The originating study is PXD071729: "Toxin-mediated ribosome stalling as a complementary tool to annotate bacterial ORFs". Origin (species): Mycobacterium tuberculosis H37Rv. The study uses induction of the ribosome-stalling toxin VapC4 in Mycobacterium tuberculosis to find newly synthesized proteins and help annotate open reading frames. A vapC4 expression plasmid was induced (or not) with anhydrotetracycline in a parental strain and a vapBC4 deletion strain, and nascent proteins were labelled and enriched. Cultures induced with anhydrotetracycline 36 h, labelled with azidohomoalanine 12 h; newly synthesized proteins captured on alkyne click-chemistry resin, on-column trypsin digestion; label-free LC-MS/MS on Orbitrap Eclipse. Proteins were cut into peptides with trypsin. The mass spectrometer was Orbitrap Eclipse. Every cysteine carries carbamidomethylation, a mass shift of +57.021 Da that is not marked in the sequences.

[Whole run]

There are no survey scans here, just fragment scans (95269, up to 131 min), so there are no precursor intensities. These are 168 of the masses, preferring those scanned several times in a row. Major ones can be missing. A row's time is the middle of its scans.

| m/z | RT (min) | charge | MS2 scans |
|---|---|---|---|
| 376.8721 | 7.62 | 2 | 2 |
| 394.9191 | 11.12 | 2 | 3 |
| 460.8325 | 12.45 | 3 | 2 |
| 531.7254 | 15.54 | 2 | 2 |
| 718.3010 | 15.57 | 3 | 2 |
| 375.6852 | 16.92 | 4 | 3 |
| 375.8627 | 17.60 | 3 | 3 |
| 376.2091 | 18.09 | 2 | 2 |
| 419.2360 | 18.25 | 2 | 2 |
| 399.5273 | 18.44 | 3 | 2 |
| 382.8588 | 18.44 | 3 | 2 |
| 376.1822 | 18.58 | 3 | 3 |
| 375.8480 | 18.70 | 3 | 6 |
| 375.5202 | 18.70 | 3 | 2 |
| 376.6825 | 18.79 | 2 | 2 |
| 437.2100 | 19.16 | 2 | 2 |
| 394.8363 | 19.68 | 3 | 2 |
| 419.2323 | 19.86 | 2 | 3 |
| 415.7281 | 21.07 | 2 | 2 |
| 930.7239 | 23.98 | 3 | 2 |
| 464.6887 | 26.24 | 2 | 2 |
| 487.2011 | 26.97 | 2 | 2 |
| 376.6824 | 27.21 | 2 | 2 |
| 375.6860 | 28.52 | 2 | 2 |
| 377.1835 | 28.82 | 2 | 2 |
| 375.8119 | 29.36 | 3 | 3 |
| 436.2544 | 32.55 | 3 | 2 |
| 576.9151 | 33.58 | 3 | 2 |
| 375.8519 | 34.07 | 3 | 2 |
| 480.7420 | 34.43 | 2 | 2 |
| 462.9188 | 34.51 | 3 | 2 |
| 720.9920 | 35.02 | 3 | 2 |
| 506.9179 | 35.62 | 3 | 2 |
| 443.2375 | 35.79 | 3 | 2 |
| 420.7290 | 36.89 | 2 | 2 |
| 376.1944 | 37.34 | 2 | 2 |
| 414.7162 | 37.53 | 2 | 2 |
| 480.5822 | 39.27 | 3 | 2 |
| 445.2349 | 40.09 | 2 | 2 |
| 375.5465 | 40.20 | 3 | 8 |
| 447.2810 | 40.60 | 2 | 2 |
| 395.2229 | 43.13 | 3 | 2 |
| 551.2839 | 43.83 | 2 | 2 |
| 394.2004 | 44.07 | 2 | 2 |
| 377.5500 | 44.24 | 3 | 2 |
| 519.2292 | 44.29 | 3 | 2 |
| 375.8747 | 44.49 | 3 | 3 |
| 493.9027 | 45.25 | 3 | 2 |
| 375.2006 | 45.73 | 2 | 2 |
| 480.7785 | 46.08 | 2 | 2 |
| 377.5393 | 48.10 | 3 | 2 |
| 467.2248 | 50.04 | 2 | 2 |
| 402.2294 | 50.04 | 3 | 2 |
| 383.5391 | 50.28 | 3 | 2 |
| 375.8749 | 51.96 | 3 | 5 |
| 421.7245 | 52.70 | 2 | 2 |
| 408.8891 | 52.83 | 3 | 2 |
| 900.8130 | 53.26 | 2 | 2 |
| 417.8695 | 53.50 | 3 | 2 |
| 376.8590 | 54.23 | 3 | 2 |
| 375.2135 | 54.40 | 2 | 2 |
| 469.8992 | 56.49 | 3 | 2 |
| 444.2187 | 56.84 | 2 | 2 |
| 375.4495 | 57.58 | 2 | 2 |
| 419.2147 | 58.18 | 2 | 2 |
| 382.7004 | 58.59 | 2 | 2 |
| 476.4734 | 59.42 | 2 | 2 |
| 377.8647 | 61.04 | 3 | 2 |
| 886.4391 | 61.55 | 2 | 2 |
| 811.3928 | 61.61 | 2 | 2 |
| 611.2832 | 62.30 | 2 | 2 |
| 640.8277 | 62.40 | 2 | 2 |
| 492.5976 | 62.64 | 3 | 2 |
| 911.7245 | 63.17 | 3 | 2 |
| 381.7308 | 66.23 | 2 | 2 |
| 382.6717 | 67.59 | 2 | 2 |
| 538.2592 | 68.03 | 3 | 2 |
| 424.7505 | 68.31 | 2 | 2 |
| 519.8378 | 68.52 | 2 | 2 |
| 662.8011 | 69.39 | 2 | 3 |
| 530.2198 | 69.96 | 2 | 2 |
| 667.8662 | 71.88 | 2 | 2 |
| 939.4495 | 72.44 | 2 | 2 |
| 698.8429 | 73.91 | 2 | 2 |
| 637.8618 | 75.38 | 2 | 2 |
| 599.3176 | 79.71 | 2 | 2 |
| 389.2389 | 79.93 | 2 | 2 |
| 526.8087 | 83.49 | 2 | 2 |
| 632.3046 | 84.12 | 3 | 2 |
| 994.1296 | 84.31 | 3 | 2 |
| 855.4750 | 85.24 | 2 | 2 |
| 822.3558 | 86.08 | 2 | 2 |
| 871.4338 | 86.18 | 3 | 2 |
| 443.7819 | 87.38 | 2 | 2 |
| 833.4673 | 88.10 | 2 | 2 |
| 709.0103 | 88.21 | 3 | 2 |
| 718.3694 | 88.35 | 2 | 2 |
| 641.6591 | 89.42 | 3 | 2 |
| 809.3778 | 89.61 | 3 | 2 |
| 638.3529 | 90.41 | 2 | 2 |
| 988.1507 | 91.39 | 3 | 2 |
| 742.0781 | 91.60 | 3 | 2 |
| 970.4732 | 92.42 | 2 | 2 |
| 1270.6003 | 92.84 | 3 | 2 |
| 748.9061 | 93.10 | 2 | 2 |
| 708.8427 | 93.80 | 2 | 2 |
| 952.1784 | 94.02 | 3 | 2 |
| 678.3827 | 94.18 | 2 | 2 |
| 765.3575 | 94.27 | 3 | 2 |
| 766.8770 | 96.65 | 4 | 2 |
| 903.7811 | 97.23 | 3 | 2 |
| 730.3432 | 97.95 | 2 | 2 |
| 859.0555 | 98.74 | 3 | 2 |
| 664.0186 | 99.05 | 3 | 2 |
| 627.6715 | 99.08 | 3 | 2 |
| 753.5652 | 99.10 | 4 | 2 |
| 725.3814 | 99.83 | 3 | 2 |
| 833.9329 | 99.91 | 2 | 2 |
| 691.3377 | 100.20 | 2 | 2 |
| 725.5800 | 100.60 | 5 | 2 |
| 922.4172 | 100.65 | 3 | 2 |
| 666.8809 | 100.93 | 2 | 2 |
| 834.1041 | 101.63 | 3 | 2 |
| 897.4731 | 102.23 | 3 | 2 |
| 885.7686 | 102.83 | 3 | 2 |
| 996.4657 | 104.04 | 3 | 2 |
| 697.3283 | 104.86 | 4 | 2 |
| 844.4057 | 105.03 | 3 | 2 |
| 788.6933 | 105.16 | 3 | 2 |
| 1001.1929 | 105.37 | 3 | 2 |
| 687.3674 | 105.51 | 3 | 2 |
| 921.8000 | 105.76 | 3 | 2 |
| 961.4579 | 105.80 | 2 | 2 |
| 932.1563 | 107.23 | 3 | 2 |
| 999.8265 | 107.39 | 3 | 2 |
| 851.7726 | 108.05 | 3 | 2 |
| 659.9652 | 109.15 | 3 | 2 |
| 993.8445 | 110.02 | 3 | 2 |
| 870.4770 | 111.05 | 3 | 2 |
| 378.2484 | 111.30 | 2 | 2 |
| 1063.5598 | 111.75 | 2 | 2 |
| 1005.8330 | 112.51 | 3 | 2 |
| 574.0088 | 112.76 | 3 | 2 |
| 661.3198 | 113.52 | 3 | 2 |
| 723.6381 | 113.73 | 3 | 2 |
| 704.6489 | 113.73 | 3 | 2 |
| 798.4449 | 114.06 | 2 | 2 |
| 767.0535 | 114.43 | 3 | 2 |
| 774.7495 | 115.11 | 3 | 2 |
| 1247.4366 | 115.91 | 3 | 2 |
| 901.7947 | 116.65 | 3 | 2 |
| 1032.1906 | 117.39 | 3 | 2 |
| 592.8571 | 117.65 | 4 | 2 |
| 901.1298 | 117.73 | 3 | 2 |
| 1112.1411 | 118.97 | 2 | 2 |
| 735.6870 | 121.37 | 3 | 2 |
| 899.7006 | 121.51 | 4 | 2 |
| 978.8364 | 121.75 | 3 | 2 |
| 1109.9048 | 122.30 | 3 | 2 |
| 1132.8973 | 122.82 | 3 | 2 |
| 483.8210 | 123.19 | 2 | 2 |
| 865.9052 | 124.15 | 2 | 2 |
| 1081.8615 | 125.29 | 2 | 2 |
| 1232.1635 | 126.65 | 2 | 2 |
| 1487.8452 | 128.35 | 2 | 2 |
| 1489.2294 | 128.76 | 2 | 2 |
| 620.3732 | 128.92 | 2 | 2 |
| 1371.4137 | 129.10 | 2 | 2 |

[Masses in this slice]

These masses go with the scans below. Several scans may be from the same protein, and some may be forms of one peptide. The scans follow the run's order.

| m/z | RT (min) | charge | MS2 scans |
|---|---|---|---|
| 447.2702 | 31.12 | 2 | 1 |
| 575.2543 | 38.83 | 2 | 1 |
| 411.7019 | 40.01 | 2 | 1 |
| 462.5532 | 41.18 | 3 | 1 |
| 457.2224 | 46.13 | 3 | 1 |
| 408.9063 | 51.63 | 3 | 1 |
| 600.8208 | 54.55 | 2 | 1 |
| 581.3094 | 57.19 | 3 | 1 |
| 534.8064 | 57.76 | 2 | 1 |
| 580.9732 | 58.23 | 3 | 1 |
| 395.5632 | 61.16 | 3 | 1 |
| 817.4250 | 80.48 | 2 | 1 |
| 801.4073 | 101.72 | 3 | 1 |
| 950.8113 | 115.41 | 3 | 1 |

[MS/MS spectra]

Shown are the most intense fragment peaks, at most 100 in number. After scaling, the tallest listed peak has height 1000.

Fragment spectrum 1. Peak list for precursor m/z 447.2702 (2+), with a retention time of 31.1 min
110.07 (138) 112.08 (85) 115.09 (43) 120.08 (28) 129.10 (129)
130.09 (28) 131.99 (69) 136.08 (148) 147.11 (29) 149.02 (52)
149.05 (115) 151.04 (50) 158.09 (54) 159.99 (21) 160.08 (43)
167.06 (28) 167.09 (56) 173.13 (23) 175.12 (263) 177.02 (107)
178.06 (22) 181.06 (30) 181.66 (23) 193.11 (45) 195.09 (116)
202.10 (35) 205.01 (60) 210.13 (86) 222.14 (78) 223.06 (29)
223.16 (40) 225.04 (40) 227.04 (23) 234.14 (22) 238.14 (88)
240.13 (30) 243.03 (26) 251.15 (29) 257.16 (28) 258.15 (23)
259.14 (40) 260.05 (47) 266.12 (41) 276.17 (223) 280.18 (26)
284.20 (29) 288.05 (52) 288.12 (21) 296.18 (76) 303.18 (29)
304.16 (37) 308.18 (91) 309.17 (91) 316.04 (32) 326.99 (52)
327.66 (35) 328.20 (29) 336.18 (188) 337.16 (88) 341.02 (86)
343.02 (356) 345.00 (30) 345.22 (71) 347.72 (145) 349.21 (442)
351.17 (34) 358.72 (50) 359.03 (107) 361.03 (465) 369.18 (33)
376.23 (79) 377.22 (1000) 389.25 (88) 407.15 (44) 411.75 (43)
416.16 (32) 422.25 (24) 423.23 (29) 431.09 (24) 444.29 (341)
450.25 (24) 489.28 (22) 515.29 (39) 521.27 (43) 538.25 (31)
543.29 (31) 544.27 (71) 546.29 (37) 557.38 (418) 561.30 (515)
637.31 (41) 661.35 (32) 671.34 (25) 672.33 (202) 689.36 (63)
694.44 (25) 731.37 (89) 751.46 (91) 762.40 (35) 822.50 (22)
Best match: AAGHIVAVR (99%)
Source protein: Pyridoxal 5'-phosphate synthase subunit PdxT (pdxT, P9WII7)
Peak identities:
y1	175.12
y3	345.22
y4	444.29
y5	557.38
y6	694.44
y6²⁺	347.72
y7	751.46
y7²⁺	376.23
y8	822.50
y8²⁺	411.75
b4	337.16
b5	450.25
y1-NH3	158.09
y2-NH3	257.16
y3-NH3	328.20
b4-H2O²⁺	160.08
a2	115.09
a4	309.17
a5	422.25
internal AGH	266.12
internal IVA	284.20
immonium H	110.07

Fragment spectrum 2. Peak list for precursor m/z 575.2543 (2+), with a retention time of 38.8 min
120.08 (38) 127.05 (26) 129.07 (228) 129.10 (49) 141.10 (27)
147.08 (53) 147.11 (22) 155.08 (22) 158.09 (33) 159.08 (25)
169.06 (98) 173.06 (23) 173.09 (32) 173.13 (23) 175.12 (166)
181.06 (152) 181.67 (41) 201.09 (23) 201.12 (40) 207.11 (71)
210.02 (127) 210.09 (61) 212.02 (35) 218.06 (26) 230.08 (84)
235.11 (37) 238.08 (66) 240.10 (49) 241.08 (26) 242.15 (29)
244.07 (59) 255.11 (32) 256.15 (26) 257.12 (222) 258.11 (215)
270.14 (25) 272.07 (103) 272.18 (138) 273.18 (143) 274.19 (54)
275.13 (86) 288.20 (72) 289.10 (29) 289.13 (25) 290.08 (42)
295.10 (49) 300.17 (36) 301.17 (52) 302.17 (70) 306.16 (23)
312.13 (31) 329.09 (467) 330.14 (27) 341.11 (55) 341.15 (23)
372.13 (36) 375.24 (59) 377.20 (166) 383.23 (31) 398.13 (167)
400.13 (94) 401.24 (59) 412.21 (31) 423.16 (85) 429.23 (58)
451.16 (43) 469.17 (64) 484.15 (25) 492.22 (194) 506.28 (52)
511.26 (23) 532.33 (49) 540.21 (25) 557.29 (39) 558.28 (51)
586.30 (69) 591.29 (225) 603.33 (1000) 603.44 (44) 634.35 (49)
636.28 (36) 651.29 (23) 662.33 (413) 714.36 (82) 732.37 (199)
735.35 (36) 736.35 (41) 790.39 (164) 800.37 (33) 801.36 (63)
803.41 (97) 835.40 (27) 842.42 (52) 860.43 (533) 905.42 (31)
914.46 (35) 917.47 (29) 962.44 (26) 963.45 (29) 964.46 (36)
Best match: ECGAEPMTVR (99%)
Source protein: Pyridoxal 5'-phosphate synthase subunit PdxT (pdxT, P9WII7)
Peak identities:
y1	175.12
y2	274.19
y3	375.24
y4	506.28
y5	603.33
y5²⁺	302.17
y6	732.37
y7	803.41
y8	860.43
b2	290.08
y1-NH3	158.09
y5-NH3	586.30
y6-H2O	714.36
y8-H2O	842.42
b2-H2O	272.07
b3-H2O	329.09
b4-H2O	400.13
internal GAE-H2O	240.10
internal GAE	258.11
internal CGA	289.10
Probable second peptide in the scan: EGGDGAAVDAMR (2+), giving y3 377.20, y4 492.22, y5 591.29, y6 662.33, y8 790.39, y10 962.44

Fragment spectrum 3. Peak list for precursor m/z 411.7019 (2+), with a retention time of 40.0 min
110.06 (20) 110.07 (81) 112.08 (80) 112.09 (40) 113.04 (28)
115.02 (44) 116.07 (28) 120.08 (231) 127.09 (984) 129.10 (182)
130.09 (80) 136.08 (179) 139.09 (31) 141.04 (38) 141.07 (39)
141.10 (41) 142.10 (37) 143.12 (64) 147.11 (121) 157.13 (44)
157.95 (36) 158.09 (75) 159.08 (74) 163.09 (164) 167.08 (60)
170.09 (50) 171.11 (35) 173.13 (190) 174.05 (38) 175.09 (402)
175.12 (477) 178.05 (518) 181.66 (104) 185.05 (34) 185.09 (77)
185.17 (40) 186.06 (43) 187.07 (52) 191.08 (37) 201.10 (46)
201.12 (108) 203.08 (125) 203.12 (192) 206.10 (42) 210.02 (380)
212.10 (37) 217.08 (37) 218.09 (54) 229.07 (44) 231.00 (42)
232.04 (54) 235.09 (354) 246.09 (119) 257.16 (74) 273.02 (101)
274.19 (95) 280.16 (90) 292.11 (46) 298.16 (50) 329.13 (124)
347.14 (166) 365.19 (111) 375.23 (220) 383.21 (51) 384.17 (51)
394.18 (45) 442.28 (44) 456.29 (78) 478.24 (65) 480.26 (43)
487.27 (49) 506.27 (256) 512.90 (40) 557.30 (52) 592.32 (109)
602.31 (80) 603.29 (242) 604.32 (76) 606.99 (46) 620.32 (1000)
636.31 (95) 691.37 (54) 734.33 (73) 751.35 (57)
Best match: AMNMTVR (99%)
Source protein: Pyridoxal 5'-phosphate synthase subunit PdxT (pdxT, P9WII7)
Peak identities:
y1	175.12
y2	274.19
y3	375.23
y4	506.27
y5	620.32
y6	751.35
b2	203.08
y1-NH3	158.09
y2-NH3	257.16
y5-H2O	602.31
y5-NH3	603.29
y6-NH3	734.33
a2	175.09
internal NMT-H2O	329.13
internal NMT	347.14
immonium R-NH3	112.09

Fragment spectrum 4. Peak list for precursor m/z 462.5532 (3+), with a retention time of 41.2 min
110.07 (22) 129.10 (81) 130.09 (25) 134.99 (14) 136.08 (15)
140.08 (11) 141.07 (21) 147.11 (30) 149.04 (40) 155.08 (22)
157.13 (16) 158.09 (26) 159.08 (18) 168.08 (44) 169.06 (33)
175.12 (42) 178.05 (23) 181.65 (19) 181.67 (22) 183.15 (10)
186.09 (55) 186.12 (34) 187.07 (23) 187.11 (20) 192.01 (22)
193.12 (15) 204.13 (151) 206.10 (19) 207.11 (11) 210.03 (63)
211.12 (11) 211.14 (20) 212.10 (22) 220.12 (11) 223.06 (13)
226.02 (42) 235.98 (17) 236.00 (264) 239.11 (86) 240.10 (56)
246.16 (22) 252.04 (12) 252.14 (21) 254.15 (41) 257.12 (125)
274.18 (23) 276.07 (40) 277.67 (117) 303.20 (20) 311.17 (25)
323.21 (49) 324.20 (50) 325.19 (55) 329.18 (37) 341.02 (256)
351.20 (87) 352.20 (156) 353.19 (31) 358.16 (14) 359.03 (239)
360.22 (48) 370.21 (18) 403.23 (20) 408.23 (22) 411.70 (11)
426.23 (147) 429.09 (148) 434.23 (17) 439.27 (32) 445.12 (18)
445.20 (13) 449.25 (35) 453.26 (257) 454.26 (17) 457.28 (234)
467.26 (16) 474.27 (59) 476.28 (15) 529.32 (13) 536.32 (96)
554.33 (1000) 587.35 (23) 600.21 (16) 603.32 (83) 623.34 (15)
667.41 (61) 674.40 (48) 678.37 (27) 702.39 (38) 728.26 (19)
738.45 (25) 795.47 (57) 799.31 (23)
Best match: M(ox)AHDEQALAEVR (90%)
Source protein: Possible integral membrane protein (Rv1779c, O53930)
Peak identities:
y1	175.12
y2	274.18
y3	403.23
y4	474.27
y5	587.35
b5	600.21
b6	728.26
b7	799.31
y1-NH3	158.09
y8-H2O²⁺	449.25
b2-CH4SO	155.08
immonium H	110.07
Probable second peptide in the scan: QGALPPGVGK (2+), giving y1 147.11, b2 186.09, y2 204.13, b3 257.12, y3 303.20, y4 360.22, b4 370.21, y5 457.28, y6 554.33, y7 667.41, y8 738.45, y9 795.47

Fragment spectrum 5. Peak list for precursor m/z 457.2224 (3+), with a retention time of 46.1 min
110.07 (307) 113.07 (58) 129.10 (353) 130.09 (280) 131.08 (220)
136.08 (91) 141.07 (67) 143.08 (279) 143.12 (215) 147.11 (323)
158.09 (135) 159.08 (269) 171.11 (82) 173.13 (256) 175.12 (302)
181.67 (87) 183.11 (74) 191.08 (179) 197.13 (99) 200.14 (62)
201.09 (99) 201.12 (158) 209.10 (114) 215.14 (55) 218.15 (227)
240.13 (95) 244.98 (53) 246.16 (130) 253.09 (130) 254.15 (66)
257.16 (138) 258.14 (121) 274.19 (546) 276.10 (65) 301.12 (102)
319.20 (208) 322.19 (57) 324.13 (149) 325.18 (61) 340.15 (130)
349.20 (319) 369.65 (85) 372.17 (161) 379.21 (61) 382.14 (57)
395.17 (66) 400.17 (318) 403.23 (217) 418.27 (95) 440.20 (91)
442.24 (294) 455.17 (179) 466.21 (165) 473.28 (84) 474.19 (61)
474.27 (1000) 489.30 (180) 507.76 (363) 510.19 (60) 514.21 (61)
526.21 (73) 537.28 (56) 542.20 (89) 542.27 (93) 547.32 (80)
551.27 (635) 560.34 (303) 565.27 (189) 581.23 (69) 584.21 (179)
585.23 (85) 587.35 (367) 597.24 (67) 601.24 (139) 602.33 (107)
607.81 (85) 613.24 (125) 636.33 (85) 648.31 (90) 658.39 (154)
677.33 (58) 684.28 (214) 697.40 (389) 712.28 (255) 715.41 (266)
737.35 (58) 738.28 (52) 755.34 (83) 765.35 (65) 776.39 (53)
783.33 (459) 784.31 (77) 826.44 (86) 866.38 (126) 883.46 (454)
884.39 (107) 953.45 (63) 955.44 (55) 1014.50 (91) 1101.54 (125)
Compared with scan 4, this peptide measures about 15.99 Da lighter. Recurring here: that scan's y1, y2, y3, y4 and y5. Shifted by that mass: that scan's b5 to 584.21, b6 to 712.28.
Best match: MAHDEQALAEVR (99%)
Source protein: Possible integral membrane protein (Rv1779c, O53930)
Peak identities:
y1	175.12
y2	274.19
y3	403.23
y4	474.27
y5	587.35
y6	658.39
b3	340.15
b4	455.17
b5	584.21
b6	712.28
y1-NH3	158.09
y2-NH3	257.16
internal AHD	324.13
internal HDE	382.14
internal HDEQ	510.19
immonium H	110.07

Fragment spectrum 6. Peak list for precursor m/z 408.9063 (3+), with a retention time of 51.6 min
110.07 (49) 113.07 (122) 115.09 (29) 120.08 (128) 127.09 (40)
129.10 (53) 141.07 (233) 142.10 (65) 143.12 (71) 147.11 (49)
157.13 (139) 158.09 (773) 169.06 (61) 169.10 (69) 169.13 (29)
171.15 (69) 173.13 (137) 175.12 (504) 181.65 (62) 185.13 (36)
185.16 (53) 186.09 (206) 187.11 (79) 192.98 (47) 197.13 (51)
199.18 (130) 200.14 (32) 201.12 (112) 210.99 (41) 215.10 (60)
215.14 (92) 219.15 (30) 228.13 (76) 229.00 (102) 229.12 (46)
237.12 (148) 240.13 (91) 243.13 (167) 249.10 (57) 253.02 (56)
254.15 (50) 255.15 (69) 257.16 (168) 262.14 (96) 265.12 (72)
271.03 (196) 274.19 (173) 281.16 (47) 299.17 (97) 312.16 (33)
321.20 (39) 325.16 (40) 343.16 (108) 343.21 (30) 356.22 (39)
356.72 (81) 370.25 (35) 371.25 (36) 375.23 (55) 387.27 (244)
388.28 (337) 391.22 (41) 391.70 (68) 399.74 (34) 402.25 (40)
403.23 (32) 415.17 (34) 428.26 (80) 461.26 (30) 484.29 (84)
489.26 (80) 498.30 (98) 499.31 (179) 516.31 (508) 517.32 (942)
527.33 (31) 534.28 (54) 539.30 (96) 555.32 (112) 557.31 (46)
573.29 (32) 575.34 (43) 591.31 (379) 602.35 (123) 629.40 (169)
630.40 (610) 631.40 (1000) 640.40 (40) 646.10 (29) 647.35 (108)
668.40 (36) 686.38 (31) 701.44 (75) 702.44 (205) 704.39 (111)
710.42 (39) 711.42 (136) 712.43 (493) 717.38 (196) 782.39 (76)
Best match: RVVEALEGPVR (95%)
Source protein: Possible integral membrane protein (Rv1779c, O53930)
Peak identities:
y1	175.12
y2	274.19
y4	428.26
y5	557.31
b4	484.29
b5	555.32
b6	668.40
y1-NH3	158.09
y2-NH3	257.16
b2-NH3²⁺	120.08
a5	527.33
precursor-NH3³⁺	403.23
Probable second peptide in the scan: VDLNLDK (2+), giving y1 147.11, b2 215.10, y2 262.14, y3 375.23, y4 489.26, y5 602.35, y6 717.38

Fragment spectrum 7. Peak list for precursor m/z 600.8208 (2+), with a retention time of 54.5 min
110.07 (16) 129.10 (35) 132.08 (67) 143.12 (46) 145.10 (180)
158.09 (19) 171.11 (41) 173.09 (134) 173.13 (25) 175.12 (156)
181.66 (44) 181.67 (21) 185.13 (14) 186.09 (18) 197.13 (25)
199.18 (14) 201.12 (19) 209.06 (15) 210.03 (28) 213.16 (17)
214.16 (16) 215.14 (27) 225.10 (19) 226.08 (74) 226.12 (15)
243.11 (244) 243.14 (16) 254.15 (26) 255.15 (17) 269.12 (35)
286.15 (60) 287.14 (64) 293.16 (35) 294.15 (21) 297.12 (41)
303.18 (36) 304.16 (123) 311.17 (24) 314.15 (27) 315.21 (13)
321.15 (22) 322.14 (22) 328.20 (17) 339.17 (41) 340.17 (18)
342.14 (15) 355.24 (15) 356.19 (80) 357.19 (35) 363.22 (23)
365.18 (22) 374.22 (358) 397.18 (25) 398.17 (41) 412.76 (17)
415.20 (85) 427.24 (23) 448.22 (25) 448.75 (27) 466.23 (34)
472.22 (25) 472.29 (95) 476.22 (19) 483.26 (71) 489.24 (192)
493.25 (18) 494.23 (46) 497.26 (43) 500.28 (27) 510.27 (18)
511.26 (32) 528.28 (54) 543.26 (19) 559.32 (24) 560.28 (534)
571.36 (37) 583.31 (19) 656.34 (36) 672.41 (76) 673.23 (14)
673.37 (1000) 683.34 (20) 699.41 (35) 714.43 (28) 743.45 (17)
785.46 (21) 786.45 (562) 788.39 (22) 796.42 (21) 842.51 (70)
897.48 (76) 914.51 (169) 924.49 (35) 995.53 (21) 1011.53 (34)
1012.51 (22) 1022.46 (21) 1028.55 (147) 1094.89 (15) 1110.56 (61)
Best match: TANQLLADAQR (99%)
Source protein: Possible integral membrane protein (Rv1779c, O53930)
Peak identities:
y1	175.12
y2	303.18
y3	374.22
y4	489.24
y5	560.28
y6	673.37
y7	786.45
y8	914.51
y9	1028.55
b2	173.09
b3	287.14
b4	415.20
b5	528.28
y1-NH3	158.09
y2-NH3	286.15
y3-NH3	357.19
y4-NH3	472.22
y5-NH3	543.26
y6-NH3	656.34
y8-NH3	897.48
y8-H2O²⁺	448.75
y9-NH3	1011.53
b3-H2O	269.12
b4-H2O	397.18
b4-NH3	398.17
b5-H2O	510.27
a2	145.10
a5	500.28
internal LA	185.13
internal AN	186.09
internal NQ	243.11
internal ANQ	314.15
internal QLL	355.24
internal NQL	356.19

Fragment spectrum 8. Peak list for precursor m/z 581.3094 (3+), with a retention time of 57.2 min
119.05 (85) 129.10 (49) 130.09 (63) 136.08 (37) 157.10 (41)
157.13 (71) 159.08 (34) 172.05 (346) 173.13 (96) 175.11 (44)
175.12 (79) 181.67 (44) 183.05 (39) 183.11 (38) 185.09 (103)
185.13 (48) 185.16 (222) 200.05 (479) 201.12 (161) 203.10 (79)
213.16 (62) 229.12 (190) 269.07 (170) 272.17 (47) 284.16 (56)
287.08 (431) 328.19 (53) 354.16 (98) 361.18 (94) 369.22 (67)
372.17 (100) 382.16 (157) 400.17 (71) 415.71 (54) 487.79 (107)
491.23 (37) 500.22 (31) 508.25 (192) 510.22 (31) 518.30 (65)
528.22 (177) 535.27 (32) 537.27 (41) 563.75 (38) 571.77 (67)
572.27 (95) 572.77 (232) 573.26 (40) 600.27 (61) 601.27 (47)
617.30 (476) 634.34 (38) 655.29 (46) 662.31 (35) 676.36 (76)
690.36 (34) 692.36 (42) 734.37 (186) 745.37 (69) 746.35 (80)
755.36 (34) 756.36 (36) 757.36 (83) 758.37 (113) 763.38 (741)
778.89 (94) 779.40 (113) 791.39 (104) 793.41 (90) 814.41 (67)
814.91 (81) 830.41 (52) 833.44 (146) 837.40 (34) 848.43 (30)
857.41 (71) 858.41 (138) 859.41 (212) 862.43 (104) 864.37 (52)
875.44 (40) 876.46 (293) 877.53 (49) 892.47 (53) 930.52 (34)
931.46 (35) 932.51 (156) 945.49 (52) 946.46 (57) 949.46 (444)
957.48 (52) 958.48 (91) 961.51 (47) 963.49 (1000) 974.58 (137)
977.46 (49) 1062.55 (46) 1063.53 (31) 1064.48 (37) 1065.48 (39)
Best match: LATNDDHPPLAQVPPR as its M+1 isotope (40%)
Source protein: Possible integral membrane protein (Rv1779c, O53930), if the peptide is right
Peak identities:
y1	175.12
y2	272.17
y3	369.22
y8	877.53
y9	974.58
y9²⁺	487.79
y14²⁺	778.89
y15²⁺	814.41
b2	185.13
a2	157.13
y14²⁺ isotope	779.40
y15²⁺ isotope	814.91

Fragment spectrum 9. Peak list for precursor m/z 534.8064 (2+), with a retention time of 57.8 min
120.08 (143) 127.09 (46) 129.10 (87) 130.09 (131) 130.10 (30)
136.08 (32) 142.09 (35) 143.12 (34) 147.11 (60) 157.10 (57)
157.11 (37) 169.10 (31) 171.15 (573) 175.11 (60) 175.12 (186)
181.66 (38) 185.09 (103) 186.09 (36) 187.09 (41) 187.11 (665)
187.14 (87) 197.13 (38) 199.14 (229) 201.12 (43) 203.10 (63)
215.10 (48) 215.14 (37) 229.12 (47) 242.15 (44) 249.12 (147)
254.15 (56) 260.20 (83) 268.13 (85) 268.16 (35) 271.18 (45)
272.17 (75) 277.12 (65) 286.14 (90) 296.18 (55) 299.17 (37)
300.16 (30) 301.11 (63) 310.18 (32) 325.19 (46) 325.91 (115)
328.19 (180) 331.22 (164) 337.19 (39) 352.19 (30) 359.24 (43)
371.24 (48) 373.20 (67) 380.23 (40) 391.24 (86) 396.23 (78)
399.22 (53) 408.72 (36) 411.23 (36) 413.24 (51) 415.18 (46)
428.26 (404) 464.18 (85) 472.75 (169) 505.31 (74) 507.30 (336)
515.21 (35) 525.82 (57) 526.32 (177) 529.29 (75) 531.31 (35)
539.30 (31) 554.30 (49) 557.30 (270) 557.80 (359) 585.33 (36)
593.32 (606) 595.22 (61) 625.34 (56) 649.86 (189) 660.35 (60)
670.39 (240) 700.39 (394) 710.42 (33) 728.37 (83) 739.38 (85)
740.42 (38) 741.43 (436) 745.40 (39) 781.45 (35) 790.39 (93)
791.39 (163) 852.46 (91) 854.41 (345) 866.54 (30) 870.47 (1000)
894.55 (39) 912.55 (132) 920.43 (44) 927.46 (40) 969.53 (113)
Compared with scan 6, the neutral mass is about 156.10 Da lighter. Recurring here: scan 6's y1, y4 and y5. Shifted by that mass: scan 6's b4 to 328.19 (b3 here), b5 to 399.22 (b4 here).
Best match: VVEALEGPVR (99%)
Source protein: Possible integral membrane protein (Rv1779c, O53930)
Peak identities:
y1	175.12
y3	371.24
y4	428.26
y5	557.30
y6	670.39
y7	741.43
y8	870.47
y9	969.53
b2	199.14
b3	328.19
b4	399.22
y1-H2O	157.11
y4-NH3	411.23
y5-H2O	539.30
y8-H2O	852.46
b3-H2O	310.18
a2	171.15
internal GPV	254.15
internal VEA	300.16
internal VEAL	413.24
Probable second peptide in the scan: DVDNAYMIK (2+), giving y1 147.11, b2 215.10, y2 260.20, y3 391.24, b5 515.21, y4 554.30, y5 625.34, y6 739.38, y7 854.41

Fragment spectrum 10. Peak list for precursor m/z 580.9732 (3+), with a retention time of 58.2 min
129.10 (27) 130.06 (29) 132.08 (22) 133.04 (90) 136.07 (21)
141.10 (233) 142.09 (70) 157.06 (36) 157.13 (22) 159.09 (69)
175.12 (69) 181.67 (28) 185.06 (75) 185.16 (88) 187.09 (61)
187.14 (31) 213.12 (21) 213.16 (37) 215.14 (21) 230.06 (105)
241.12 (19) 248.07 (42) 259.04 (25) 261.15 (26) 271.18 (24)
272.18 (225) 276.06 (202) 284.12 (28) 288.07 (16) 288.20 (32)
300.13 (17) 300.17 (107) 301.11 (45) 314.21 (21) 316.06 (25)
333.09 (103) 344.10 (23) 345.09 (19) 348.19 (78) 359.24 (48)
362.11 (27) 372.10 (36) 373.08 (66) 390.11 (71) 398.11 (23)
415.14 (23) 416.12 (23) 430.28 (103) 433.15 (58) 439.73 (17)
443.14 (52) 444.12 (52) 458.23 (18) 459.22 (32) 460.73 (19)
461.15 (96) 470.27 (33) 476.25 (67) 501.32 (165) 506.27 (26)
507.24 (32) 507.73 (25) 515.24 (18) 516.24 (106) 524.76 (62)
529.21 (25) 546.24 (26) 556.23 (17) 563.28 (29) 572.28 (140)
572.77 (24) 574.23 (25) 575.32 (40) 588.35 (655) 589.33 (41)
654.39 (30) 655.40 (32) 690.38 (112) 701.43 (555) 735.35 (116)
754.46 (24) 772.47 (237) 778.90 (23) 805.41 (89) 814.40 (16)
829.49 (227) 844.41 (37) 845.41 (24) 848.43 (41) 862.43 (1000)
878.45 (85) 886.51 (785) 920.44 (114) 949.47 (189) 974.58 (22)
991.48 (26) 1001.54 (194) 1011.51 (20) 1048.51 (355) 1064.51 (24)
Best match: LATNDDHPPLAQVPPR (90%)
Source protein: Possible integral membrane protein (Rv1779c, O53930)
Peak identities:
y1	175.12
y2	272.18
y9	974.58
y14²⁺	778.90
y15²⁺	814.40
b5	515.24
y15-H2O²⁺	805.41
a2	157.13
Probable second peptide in the scan: IWGDTLQSNK (2+), giving y2 261.15, b2 300.17, y3 348.19, y4 476.25, y5 589.33, y6 690.38, y8 862.43, y9 1048.51

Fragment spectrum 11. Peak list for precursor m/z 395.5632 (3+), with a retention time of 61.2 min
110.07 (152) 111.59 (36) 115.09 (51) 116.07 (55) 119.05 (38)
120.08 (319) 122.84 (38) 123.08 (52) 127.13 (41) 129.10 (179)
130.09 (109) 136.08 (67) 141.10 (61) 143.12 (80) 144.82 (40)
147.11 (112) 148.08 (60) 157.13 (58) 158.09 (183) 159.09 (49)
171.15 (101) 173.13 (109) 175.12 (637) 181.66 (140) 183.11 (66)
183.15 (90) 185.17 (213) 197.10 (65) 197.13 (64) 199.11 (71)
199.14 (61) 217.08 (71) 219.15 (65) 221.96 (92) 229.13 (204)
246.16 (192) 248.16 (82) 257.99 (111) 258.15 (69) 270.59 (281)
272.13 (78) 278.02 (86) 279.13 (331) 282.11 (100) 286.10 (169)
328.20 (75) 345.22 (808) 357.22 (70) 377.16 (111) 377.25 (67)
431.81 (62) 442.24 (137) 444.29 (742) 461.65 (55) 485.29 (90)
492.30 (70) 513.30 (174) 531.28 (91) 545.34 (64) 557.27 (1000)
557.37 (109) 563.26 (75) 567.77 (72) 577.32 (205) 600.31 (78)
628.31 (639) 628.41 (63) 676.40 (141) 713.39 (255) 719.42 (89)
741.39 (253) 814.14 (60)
Best match: GRLDDALVVAR (99%)
Source protein: Possible integral membrane protein (Rv1779c, O53930)
Peak identities:
y1	175.12
y2	246.16
y3	345.22
y4	444.29
y5	557.37
y6	628.41
b4	442.24
b5	557.27
b5²⁺	279.13
b6	628.31
b7	741.39
y1-NH3	158.09
y2-NH3	229.13
y3-NH3	328.20
b2-NH3	197.10
a7	713.39
internal VV-CO	171.15
internal VV	199.14

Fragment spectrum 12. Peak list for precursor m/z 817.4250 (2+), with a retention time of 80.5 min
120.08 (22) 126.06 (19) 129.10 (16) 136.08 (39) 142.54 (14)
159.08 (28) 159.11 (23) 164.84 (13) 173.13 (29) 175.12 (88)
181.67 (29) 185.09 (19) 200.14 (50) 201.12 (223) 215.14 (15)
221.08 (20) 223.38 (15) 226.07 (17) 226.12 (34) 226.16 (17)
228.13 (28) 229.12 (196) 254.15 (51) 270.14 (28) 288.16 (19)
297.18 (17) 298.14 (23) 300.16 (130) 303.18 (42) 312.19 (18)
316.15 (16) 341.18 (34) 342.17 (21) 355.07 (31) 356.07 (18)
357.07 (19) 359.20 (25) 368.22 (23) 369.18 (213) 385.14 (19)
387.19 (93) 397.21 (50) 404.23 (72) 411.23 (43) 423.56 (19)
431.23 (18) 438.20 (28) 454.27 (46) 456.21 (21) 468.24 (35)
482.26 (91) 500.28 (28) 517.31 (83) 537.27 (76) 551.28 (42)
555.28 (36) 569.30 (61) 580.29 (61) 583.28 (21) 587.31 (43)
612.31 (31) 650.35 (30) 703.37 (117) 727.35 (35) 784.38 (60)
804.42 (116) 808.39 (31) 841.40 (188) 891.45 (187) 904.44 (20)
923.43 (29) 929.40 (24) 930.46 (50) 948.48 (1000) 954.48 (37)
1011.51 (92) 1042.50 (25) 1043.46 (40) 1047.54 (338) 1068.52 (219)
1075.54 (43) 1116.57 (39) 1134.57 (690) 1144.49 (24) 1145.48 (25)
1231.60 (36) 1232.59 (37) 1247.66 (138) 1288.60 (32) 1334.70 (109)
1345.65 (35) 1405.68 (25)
Best match: DLASLSVGSTGELTQR (99%)
Source protein: Possible integral membrane protein (Rv1779c, O53930)
Peak identities:
y1	175.12
y2	303.18
y3	404.23
y4	517.31
y6	703.37
y7	804.42
y8	891.45
y9	948.48
y10	1047.54
y11	1134.57
y12	1247.66
y13	1334.70
b2	229.12
b3	300.16
b4	387.19
b5	500.28
b6	587.31
y9-H2O	930.46
y11-H2O	1116.57
b4-H2O	369.18
b5-H2O	482.26
b6-H2O	569.30
a2	201.12
a4	359.20
internal AS	159.08
internal LT	215.14
internal SLS-H2O	270.14
internal SLS	288.16

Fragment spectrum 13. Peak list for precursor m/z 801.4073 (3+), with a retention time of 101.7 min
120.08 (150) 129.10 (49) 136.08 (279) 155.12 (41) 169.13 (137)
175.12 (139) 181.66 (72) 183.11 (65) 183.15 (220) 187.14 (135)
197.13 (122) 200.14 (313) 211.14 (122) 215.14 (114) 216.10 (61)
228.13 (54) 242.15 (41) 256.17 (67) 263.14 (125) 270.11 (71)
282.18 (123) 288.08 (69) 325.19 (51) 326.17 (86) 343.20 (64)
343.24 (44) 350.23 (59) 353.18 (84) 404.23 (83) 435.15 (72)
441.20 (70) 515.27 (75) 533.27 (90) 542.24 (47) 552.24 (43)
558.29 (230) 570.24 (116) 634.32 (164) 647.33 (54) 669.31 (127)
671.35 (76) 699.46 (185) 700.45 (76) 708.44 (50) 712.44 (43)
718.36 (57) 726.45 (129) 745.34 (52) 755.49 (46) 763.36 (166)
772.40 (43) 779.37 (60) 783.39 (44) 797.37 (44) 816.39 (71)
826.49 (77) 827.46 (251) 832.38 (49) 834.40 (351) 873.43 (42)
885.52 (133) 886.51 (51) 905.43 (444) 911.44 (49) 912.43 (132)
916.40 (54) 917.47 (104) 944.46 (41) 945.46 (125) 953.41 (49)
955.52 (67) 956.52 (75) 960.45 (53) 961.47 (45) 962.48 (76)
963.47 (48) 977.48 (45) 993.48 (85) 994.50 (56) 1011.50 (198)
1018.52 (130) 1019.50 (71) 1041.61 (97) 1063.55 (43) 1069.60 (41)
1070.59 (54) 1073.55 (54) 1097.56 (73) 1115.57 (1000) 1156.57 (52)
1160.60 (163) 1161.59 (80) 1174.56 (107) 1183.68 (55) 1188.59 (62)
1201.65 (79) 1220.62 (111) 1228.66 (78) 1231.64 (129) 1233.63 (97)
Best match: TLQPVEDEVYLPIAAETEAASR (99%)
Source protein: Possible integral membrane protein (Rv1779c, O53930)
Peak identities:
y1	175.12
y4	404.23
y5	533.27
y6	634.32
y7	763.36
y8	834.40
y9	905.43
y10	1018.52
y11	1115.57
y11²⁺	558.29
y12	1228.66
b2	215.14
b3	343.20
b7	783.39
b8	912.43
b9	1011.50
b10	1174.56
y7-H2O	745.34
y8-H2O	816.39
y11-H2O	1097.56
b2-H2O	197.13
b3-H2O	325.19
b3-NH3	326.17
b9-H2O	993.48
b10-H2O	1156.57
a2	187.14
internal LP-CO	183.15
internal LP	211.14
internal IAA	256.17
internal VY	263.14
internal PIA	282.18
internal PVED	441.20
internal PVEDE	570.24
internal PVEDEV	669.31
immonium Y	136.08

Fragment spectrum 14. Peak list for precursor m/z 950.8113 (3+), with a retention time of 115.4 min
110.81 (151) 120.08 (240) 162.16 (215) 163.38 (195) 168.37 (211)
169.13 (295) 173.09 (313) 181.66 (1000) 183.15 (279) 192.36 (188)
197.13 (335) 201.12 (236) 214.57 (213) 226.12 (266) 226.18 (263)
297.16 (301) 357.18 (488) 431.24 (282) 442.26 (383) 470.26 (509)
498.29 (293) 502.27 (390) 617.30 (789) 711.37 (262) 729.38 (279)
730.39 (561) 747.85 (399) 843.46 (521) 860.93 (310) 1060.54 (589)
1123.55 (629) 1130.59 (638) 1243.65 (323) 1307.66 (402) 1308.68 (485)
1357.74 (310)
Best match: LADGLPAYGSCAGM(ox)ILLASEILDAGAAGR as its M+1 isotope (90%)
Source protein: Pyridoxal 5'-phosphate synthase subunit PdxT (pdxT, P9WII7)
Peak identities:
y5	431.24
y6	502.27
y7	617.30
y8	730.39
y9	843.46
y12	1130.59
y13	1243.65
b4	357.18
b5	470.26
a5	442.26

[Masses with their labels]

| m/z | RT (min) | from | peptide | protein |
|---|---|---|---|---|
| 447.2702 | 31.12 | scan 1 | AAGHIVAVR | pdxT |
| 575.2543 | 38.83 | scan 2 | ECGAEPMTVR | pdxT |
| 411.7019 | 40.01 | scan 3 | AMNMTVR | pdxT |
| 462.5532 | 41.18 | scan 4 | M(ox)AHDEQALAEVR | Possible integral membrane protein (O53930) |
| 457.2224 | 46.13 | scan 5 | MAHDEQALAEVR | Possible integral membrane protein (O53930) |
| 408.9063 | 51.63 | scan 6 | RVVEALEGPVR | Possible integral membrane protein (O53930) |
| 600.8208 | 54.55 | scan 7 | TANQLLADAQR | Possible integral membrane protein (O53930) |
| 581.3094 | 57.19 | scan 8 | LATNDDHPPLAQVPPR as its M+1 isotope (only a guess) | Possible integral membrane protein (O53930), if the peptide is right |
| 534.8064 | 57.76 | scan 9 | VVEALEGPVR | Possible integral membrane protein (O53930) |
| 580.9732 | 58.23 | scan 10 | LATNDDHPPLAQVPPR | Possible integral membrane protein (O53930) |
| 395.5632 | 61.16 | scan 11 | GRLDDALVVAR | Possible integral membrane protein (O53930) |
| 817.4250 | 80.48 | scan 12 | DLASLSVGSTGELTQR | Possible integral membrane protein (O53930) |
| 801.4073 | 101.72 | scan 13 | TLQPVEDEVYLPIAAETEAASR | Possible integral membrane protein (O53930) |
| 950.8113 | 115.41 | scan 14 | LADGLPAYGSCAGM(ox)ILLASEILDAGAAGR as its M+1 isotope | pdxT |

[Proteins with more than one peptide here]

- Scans 1, 2, 3 and 14: 4 peptides of Pyridoxal 5'-phosphate synthase subunit PdxT (pdxT, P9WII7). These scans cover residues 24-33, 71-99, 106-112 and 159-167 of its 198 residues.
- Scans 4, 5, 6, 7, 9, 10, 11, 12 and 13: 8 peptides of Possible integral membrane protein (Rv1779c, O53930). These scans cover residues 176-186, 212-222, 242-253, 373-383, 389-410 and 547-578 of its 597 residues. Scan 8 may belong here too.